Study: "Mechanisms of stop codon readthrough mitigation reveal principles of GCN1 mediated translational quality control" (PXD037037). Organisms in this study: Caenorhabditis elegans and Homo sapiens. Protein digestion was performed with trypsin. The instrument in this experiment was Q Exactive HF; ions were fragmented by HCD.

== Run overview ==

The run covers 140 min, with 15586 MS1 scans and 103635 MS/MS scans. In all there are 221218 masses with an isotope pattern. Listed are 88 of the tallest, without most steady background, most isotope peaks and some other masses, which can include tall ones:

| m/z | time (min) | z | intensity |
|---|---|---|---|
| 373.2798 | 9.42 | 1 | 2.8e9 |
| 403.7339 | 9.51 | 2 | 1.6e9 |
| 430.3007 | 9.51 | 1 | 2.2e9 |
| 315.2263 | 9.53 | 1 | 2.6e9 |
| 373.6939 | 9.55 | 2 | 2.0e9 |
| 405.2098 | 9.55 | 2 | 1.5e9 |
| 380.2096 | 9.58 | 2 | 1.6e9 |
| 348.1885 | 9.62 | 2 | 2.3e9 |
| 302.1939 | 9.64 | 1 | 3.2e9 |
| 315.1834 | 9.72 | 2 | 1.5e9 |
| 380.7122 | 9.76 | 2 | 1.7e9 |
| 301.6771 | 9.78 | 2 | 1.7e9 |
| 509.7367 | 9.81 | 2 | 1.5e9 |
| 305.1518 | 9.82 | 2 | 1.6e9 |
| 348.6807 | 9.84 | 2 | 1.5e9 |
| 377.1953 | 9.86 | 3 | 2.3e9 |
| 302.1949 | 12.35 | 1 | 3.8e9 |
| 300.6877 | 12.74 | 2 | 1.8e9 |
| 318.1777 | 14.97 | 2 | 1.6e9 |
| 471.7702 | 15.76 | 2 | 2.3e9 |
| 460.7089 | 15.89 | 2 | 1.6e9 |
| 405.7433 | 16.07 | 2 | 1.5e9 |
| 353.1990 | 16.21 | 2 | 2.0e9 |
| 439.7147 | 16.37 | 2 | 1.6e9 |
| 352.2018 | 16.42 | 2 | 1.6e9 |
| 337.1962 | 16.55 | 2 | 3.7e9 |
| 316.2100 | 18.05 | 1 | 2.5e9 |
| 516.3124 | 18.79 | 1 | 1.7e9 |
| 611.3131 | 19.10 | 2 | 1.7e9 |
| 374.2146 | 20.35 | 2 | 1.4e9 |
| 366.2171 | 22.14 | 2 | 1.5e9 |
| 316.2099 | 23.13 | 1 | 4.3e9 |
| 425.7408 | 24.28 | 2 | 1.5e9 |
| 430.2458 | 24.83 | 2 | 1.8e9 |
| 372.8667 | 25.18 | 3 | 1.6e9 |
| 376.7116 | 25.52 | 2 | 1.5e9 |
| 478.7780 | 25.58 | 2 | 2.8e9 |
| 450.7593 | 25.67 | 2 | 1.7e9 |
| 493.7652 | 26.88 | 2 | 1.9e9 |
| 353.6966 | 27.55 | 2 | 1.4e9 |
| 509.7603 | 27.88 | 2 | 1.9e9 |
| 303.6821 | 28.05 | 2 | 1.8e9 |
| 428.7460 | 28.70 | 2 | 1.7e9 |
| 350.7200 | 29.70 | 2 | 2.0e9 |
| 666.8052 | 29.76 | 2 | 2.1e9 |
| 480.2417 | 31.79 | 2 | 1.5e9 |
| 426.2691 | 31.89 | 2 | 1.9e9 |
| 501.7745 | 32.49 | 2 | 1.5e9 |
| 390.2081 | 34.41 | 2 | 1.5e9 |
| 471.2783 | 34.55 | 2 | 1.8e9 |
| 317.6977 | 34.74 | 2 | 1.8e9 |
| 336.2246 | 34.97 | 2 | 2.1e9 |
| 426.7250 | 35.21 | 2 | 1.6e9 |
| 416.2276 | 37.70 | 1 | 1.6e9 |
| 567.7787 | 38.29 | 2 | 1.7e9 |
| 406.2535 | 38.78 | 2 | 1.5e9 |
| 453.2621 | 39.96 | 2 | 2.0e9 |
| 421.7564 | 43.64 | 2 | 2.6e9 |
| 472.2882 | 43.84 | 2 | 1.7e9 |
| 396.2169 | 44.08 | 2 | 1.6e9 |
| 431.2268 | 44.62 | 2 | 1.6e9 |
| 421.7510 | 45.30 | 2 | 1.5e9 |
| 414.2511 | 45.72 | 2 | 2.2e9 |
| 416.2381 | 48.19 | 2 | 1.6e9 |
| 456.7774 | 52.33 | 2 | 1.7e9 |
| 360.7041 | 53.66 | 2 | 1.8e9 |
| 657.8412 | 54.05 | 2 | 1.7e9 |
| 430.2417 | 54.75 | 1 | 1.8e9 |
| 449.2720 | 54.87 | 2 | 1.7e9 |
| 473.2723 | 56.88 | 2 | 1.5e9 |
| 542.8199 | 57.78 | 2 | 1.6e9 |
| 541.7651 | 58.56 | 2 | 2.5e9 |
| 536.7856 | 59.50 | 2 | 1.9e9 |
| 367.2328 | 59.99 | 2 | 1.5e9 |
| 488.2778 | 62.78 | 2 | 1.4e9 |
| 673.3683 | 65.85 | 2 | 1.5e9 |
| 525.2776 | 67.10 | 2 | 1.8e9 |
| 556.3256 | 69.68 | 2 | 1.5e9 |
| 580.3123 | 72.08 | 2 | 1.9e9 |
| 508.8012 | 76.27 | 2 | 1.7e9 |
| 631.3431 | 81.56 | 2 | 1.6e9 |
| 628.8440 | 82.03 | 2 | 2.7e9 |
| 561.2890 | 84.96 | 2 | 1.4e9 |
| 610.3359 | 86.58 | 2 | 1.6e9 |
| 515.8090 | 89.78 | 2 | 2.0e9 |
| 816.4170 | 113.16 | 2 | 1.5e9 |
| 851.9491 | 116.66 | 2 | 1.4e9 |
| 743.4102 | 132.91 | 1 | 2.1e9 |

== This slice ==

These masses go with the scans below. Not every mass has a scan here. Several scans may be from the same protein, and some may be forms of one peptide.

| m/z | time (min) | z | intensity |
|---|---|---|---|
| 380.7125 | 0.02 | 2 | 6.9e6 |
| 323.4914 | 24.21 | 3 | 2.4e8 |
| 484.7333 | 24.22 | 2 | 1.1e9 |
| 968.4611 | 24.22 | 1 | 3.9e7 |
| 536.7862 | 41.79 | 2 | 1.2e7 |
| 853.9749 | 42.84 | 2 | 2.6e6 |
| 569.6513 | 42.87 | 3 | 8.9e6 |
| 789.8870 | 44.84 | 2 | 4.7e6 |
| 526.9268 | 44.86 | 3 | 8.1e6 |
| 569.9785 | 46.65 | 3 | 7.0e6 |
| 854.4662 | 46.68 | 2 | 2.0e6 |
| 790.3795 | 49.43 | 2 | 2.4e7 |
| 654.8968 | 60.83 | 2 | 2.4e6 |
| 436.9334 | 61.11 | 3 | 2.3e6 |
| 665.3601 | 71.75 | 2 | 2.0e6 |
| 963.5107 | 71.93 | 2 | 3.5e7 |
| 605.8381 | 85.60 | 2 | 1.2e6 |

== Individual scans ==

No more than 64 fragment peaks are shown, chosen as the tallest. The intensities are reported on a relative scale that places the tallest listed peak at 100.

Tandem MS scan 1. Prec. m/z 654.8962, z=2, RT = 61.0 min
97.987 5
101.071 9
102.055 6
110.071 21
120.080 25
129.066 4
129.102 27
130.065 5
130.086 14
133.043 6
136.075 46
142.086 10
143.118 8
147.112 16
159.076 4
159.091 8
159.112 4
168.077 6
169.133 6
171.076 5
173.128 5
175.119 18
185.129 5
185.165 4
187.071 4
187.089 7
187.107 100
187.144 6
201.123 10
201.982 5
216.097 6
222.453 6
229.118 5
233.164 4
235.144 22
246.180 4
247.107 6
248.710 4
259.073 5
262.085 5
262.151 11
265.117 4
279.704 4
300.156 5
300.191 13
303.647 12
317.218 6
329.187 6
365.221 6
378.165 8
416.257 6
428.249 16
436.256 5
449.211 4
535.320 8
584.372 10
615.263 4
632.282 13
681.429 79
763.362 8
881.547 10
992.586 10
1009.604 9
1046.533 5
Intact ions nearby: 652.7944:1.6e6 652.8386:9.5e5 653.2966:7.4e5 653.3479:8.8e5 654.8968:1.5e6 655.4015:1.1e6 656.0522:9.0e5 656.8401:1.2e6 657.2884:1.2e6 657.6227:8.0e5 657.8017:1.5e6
Candidate peptides:
* LK[+58.0055]QSLPPGLAVK	75%
Protein: Large ribosomal subunit protein eL38 (RPL38, P63173, Homo sapiens), if the peptide is right
Peak labels:
- 147.112: y1
- 246.180: y2
- 317.218: y3
- 584.372: y6
- 681.429: y7
- 881.547: y9
- 1009.604: y10
- 300.191: b2
- 428.249: b3
- 992.586: b9
- 129.102: y1-H2O
- 130.086: y1-NH3
- 436.256: int PPGLA
- 535.320: int PPGLAV
- 101.071: Imm-Q

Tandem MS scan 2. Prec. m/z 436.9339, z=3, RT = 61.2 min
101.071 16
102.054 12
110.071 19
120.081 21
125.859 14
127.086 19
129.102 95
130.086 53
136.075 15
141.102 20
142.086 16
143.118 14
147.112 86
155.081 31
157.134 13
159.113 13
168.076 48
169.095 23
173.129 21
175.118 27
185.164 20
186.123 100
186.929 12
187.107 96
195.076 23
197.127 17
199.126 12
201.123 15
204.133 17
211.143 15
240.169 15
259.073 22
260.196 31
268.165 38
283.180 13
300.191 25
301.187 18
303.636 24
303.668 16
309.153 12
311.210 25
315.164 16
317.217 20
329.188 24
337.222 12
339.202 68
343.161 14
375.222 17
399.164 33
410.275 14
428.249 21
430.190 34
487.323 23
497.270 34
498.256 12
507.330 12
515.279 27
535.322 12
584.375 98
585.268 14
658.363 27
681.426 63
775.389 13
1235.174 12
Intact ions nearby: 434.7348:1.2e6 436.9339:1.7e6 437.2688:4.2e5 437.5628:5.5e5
Candidate peptides:
* LK[+58.0055]QSLPPGLAVK	75%
Protein: Large ribosomal subunit protein eL38 (RPL38, P63173, Homo sapiens), if the peptide is right
Peak labels:
- 147.112: y1
- 317.217: y3
- 159.113: y3++
- 487.323: y5
- 584.375: y6
- 681.426: y7
- 300.191: b2
- 428.249: b3
- 515.279: b4
- 129.102: y1-H2O
- 130.086: y1-NH3
- 142.086: b2-NH3++
- 497.270: b4-H2O
- 498.256: b4-NH3
- 268.165: int PGL
- 339.202: int PGLA
- 535.322: int PPGLAV
- 101.071: Imm-Q

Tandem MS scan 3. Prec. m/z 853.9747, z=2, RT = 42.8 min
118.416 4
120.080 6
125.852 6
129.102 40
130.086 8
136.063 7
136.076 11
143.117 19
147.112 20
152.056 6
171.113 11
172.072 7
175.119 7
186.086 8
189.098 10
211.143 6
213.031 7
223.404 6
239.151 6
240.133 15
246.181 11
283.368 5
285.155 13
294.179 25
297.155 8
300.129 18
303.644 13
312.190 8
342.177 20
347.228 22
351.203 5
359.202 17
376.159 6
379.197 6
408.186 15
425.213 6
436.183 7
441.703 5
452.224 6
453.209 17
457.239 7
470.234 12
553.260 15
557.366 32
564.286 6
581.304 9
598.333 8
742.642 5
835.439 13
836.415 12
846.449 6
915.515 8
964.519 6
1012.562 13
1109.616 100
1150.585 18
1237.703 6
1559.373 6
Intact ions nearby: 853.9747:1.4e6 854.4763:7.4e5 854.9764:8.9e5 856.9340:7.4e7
Candidate peptides:
* GLNGQKPPGATEPITVK	99%
Protein: ELAV-like protein 2 (ELAVL2, Q12926, Homo sapiens)
Peak labels:
- 147.112: y1
- 246.181: y2
- 347.228: y3
- 557.366: y5
- 915.515: y9
- 1012.562: y10
- 1109.616: y11
- 1237.703: y12
- 171.113: b2
- 285.155: b3
- 342.177: b4
- 470.234: b5
- 598.333: b6
- 1150.585: b12
- 129.102: y1-H2O
- 130.086: y1-NH3
- 452.224: b5-H2O
- 453.209: b5-NH3
- 581.304: b6-NH3
- 143.117: a2
- 172.072: int NG
- 186.086: int GQ
- 211.143: int PI
- 294.179: int PIT-H2O
- 300.129: int NGQ
- 312.190: int PIT
- 553.260: int PPGATE

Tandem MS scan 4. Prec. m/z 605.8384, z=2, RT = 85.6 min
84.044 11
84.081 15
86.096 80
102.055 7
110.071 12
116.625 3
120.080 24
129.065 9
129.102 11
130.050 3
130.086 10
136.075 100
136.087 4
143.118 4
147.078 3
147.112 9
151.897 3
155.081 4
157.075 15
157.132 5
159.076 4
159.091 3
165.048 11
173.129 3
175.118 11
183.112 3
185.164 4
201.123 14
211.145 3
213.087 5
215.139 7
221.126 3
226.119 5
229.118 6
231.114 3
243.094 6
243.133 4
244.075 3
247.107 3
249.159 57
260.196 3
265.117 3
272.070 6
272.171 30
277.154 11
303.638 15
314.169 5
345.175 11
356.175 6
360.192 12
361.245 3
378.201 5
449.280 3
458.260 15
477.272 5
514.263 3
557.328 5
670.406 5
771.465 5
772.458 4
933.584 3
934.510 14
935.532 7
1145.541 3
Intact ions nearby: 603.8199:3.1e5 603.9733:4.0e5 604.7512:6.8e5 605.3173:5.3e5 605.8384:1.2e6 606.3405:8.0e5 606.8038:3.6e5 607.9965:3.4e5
Candidate peptides:
* YLYTLVITD[-18.0106]K	70%
Protein: Large ribosomal subunit protein eL38 (RPL38, P63173, Homo sapiens), if the peptide is right
Peak labels:
- 147.112: y1
- 345.175: y3
- 458.260: y4
- 557.328: y5
- 670.406: y6
- 771.465: y7
- 277.154: b2
- 129.102: y1-H2O
- 130.086: y1-NH3
- 226.119: y2-H2O
- 249.159: a2
- 215.139: int TL
- 247.107: int YT-H2O
- 265.117: int YT
- 360.192: int LYT-H2O
- 378.201: int LYT
- 477.272: int YTLV
- 84.081: Imm-K-NH3
- 86.096: Imm-L/I
- 136.075: Imm-Y

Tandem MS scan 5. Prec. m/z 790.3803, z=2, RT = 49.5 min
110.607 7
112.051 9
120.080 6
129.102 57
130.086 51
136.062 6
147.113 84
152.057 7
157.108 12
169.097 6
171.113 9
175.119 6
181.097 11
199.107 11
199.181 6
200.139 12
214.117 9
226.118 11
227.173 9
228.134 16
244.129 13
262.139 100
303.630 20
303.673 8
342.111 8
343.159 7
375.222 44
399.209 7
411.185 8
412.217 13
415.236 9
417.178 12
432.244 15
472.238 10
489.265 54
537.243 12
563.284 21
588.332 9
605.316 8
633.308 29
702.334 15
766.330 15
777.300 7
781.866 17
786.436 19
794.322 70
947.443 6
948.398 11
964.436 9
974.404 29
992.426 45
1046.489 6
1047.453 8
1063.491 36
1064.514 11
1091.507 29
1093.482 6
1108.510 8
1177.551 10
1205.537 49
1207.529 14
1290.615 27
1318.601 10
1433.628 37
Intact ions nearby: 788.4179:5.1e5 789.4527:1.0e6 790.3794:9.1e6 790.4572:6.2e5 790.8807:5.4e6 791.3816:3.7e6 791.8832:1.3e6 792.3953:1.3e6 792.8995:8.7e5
Candidate peptides:
* RN[+0.9840]QSFC[+57.0215]PTVNLDK	65%
* RNQ[+0.9840]SFC[+57.0215]PTVNLDK	10%
Too few site-determining ions to place the modification firmly.
Protein: Large ribosomal subunit protein uL15 (RPL27A, P46776, Homo sapiens), if the peptide is right
Peak labels (best match):
- 147.113: y1
- 262.139: y2
- 375.222: y3
- 489.265: y4
- 588.332: y5
- 786.436: y7
- 794.322: b6
- 992.426: b8
- 1091.507: b9
- 1205.537: b10
- 1318.601: b11
- 1433.628: b12
- 129.102: y1-H2O
- 130.086: y1-NH3
- 244.129: y2-H2O
- 472.238: y4-NH3
- 1290.615: y11-H2O
- 777.300: b6-NH3
- 974.404: b8-H2O
- 537.243: b9-H2O++
- 766.330: a6
- 1063.491: a9
- 781.866: precursor-NH3++
- 171.113: int PT-CO
- 181.097: int PT-H2O
- 199.107: int PT
- 200.139: int NL-CO
- 214.117: int VN
- 228.134: int NL
- 343.159: int NLD
- 412.217: int PTVN
- 120.080: Imm-F

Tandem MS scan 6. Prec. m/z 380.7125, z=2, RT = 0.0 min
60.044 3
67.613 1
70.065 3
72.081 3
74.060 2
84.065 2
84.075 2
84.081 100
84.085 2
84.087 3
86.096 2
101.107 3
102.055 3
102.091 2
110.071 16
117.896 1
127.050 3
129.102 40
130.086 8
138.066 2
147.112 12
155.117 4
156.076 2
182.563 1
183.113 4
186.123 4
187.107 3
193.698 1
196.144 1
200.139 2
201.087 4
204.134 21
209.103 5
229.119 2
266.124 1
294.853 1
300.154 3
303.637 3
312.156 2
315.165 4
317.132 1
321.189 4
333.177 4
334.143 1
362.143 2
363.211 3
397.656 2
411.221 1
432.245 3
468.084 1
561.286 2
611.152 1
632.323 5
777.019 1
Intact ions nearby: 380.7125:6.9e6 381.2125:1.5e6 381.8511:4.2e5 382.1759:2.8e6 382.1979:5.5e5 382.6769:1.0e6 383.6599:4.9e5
Candidate peptides:
* KAEVEGK	99%
Protein: Heterogeneous nuclear ribonucleoprotein U (HNRNPU, Q00839, Homo sapiens)
Peak labels:
- 147.112: y1
- 204.134: y2
- 333.177: y3
- 432.245: y4
- 561.286: y5
- 632.323: y6
- 200.139: b2
- 129.102: y1-H2O
- 130.086: y1-NH3
- 186.123: y2-H2O
- 187.107: y2-NH3
- 315.165: y3-H2O
- 183.113: b2-NH3
- 312.156: b3-NH3
- 411.221: b4-NH3
- 101.107: a1
- 300.154: int AEV
- 72.081: Imm-V
- 84.081: Imm-K-NH3
- 102.055: Imm-E

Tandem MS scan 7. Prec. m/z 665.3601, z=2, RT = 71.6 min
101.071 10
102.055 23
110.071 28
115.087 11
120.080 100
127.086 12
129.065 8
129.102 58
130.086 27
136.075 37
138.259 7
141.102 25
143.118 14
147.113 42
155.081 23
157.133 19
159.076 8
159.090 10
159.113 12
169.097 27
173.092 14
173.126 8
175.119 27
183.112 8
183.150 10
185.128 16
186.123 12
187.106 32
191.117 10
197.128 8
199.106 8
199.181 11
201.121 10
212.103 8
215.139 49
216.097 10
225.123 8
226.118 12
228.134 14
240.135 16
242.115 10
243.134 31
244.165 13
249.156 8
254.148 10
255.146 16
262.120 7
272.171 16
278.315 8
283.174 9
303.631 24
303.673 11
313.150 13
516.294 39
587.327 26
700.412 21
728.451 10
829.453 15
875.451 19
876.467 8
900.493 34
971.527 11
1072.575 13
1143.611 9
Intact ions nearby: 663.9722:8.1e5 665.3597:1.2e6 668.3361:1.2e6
Candidate peptides:
* VSATAAELAPFPR	99%
Protein: Homeobox protein Hox-A10 (HOXA10, P31260, Homo sapiens)
Peak labels:
- 175.119: y1
- 272.171: y2
- 516.294: y4
- 587.327: y5
- 700.412: y6
- 829.453: y7
- 900.493: y8
- 971.527: y9
- 1072.575: y10
- 1143.611: y11
- 187.106: b2
- 255.146: y2-NH3
- 169.097: b2-H2O
- 240.135: b3-H2O
- 159.113: a2
- 102.055: Imm-E
- 120.080: Imm-F

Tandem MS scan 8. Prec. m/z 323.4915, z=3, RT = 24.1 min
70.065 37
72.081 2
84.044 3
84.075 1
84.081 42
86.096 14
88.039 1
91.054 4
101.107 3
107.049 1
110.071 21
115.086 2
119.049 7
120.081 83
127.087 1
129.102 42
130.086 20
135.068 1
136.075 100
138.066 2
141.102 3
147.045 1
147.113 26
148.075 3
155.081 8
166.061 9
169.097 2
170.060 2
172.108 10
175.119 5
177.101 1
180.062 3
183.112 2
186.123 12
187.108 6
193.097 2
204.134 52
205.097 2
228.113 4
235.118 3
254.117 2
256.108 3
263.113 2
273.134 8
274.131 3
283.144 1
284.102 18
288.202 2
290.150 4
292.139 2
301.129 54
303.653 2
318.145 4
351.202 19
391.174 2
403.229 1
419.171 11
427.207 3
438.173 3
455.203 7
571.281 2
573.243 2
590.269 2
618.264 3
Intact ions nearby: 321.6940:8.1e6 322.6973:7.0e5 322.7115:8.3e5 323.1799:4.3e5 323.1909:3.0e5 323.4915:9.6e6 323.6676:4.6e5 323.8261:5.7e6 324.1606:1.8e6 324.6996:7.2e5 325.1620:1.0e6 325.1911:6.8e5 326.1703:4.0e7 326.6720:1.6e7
Candidate peptides:
* YHPGYFGK	99%
Protein: Large ribosomal subunit protein uL15 (RPL27A, P46776, Homo sapiens)
Peak labels:
- 147.113: y1
- 204.134: y2
- 351.202: y3
- 571.281: y5
- 301.129: b2
- 455.203: b4
- 618.264: b5
- 129.102: y1-H2O
- 130.086: y1-NH3
- 186.123: y2-H2O
- 187.108: y2-NH3
- 273.134: a2
- 427.207: a4
- 590.269: a5
- 127.087: int PG-CO
- 155.081: int PG
- 177.101: int FG-CO
- 205.097: int FG
- 235.118: int HP
- 292.139: int HPG
- 318.145: int PGY
- 70.065: Imm-P
- 84.081: Imm-K-NH3
- 101.107: Imm-K
- 110.071: Imm-H
- 120.081: Imm-F
- 136.075: Imm-Y

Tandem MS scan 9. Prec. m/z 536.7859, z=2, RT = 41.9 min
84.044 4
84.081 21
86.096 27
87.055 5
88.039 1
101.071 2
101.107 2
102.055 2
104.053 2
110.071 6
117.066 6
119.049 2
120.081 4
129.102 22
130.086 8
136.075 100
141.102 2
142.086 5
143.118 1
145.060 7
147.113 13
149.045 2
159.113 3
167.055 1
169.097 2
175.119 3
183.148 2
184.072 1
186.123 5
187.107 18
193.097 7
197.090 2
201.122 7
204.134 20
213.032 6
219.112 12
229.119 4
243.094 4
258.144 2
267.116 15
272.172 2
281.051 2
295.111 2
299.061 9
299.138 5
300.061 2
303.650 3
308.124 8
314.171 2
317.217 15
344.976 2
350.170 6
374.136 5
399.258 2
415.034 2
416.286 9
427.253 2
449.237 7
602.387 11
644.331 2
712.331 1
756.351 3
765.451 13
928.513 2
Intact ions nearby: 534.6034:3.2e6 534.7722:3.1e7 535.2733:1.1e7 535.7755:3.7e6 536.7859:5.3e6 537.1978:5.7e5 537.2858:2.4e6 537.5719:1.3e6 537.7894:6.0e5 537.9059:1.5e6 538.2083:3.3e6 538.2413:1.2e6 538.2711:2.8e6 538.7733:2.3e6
Candidate peptides:
* SGYYK[+58.0055]VLGK	75%
Protein: Large ribosomal subunit protein uL15 (RPL27A, P46776, Homo sapiens), if the peptide is right
Peak labels:
- 147.113: y1
- 204.134: y2
- 317.217: y3
- 416.286: y4
- 602.387: y5
- 765.451: y6
- 928.513: y7
- 145.060: b2
- 308.124: b3
- 756.351: b6
- 129.102: y1-H2O
- 130.086: y1-NH3
- 186.123: y2-H2O
- 187.107: y2-NH3
- 399.258: y4-NH3
- 117.066: a2
- 350.170: int YK[+58.0055]
- 449.237: int YK[+58.0055]V
- 84.081: Imm-K-NH3
- 86.096: Imm-L/I
- 101.107: Imm-K
- 136.075: Imm-Y

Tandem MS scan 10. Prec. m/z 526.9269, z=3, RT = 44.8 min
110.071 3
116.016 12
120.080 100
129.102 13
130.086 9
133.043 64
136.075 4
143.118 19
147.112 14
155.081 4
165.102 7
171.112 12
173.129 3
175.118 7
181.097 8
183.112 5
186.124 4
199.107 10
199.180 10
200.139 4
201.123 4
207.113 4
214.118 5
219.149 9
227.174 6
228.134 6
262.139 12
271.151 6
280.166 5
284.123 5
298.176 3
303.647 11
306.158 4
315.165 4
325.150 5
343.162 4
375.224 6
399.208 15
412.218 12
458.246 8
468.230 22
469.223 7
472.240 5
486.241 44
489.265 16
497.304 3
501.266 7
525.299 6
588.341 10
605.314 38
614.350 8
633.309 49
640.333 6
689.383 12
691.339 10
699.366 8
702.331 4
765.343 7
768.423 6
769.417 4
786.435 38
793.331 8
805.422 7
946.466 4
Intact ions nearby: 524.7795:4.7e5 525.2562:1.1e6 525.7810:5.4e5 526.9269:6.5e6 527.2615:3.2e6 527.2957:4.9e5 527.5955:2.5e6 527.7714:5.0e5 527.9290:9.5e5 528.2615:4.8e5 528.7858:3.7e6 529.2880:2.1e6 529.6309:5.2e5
Candidate peptides:
* RNQSFC[+57.0215]PTVNLDK	99%
Protein: Large ribosomal subunit protein uL15 (RPL27A, P46776, Homo sapiens)
Peak labels:
- 147.112: y1
- 262.139: y2
- 375.224: y3
- 489.265: y4
- 588.341: y5
- 689.383: y6
- 786.435: y7
- 946.466: y8
- 271.151: b2
- 399.208: b3
- 486.241: b4
- 633.309: b5
- 793.331: b6
- 129.102: y1-H2O
- 130.086: y1-NH3
- 472.240: y4-NH3
- 768.423: y7-H2O
- 769.417: y7-NH3
- 468.230: b4-H2O
- 458.246: a4
- 605.314: a5
- 765.343: a6
- 171.112: int PT-CO
- 173.129: int TV-CO
- 181.097: int PT-H2O
- 183.112: int TV-H2O
- 186.124: int VN-CO
- 199.107: int PT
- 200.139: int NL-CO
- 201.123: int TV
- 214.118: int VN
- 228.134: int NL
- 280.166: int PTV-H2O
- 298.176: int PTV
- 315.165: int TVN
- 343.162: int NLD
- 412.218: int PTVN
- 525.299: int PTVNL
- 640.333: int PTVNLD
- 120.080: Imm-F
- 133.043: Imm-C(cam)

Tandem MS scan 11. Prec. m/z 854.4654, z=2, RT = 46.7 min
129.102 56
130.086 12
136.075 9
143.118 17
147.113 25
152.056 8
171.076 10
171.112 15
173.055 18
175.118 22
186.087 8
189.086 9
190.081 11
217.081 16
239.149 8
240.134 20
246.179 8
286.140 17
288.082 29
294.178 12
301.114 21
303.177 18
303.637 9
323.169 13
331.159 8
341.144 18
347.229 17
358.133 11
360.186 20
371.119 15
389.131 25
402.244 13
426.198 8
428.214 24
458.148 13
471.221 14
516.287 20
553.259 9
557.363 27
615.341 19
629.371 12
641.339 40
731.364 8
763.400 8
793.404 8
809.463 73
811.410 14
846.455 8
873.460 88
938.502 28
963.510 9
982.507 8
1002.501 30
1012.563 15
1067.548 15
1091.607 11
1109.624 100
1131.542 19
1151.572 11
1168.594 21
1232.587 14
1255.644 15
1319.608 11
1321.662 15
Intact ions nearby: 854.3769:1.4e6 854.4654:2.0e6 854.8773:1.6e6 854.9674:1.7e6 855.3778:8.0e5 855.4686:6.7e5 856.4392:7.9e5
Compared with scan 3, this peptide measures about 0.98 Da heavier. The peaks in common include scan 3's b2, y1, y2, y3, y5, y10 and y11. Moved by the same mass: scan 3's b3 to 286.140, b5 to 471.221, b12 to 1151.572.
Candidate peptides:
* GLN[+0.9840]GQKPPGATEPITVK	98%
Protein: ELAV-like protein 2 (ELAVL2, Q12926, Homo sapiens)
Peak labels:
- 147.113: y1
- 246.179: y2
- 347.229: y3
- 557.363: y5
- 1012.563: y10
- 1109.624: y11
- 171.112: b2
- 286.140: b3
- 471.221: b5
- 1151.572: b12
- 129.102: y1-H2O
- 130.086: y1-NH3
- 1091.607: y11-H2O
- 143.118: a2
- 301.114: int N[+0.9840]GQ
- 323.169: int PPGA
- 553.259: int PPGATE

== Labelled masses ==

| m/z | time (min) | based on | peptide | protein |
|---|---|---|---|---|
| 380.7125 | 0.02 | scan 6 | KAEVEGK | HNRNPU |
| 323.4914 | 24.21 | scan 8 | YHPGYFGK | RPL27A |
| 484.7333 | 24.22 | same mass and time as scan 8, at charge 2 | YHPGYFGK | RPL27A |
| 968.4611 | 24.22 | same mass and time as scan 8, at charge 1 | YHPGYFGK | RPL27A |
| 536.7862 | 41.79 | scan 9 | SGYYK[+58.0055]VLGK (uncertain) | RPL27A, if the peptide is right |
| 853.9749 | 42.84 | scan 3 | GLNGQKPPGATEPITVK | ELAVL2 |
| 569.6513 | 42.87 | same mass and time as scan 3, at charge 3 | GLNGQKPPGATEPITVK | ELAVL2 |
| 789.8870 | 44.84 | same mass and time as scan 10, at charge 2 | RNQSFC[+57.0215]PTVNLDK | RPL27A |
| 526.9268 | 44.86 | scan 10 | RNQSFC[+57.0215]PTVNLDK | RPL27A |
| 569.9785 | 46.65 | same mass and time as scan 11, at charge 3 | GLN[+0.9840]GQKPPGATEPITVK | ELAVL2 |
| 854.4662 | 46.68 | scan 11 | GLN[+0.9840]GQKPPGATEPITVK | ELAVL2 |
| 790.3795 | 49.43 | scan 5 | RN[+0.9840]QSFC[+57.0215]PTVNLDK (uncertain) | RPL27A, if the peptide is right |
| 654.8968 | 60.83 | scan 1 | LK[+58.0055]QSLPPGLAVK (uncertain) | RPL38, if the peptide is right |
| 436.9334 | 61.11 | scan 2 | LK[+58.0055]QSLPPGLAVK (uncertain) | RPL38, if the peptide is right |
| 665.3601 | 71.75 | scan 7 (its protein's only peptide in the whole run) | VSATAAELAPFPR | HOXA10 (rests on one peptide) |
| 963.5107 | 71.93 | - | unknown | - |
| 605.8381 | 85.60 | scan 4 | YLYTLVITD[-18.0106]K (uncertain) | RPL38, if the peptide is right |

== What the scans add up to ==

- Scans 8 and 10: 2 peptides of Large ribosomal subunit protein uL15 (RPL27A, P46776, Homo sapiens). These scans cover residues 48-55 and 65-77 of its 148 residues. Scans 5 and 9 may belong here too.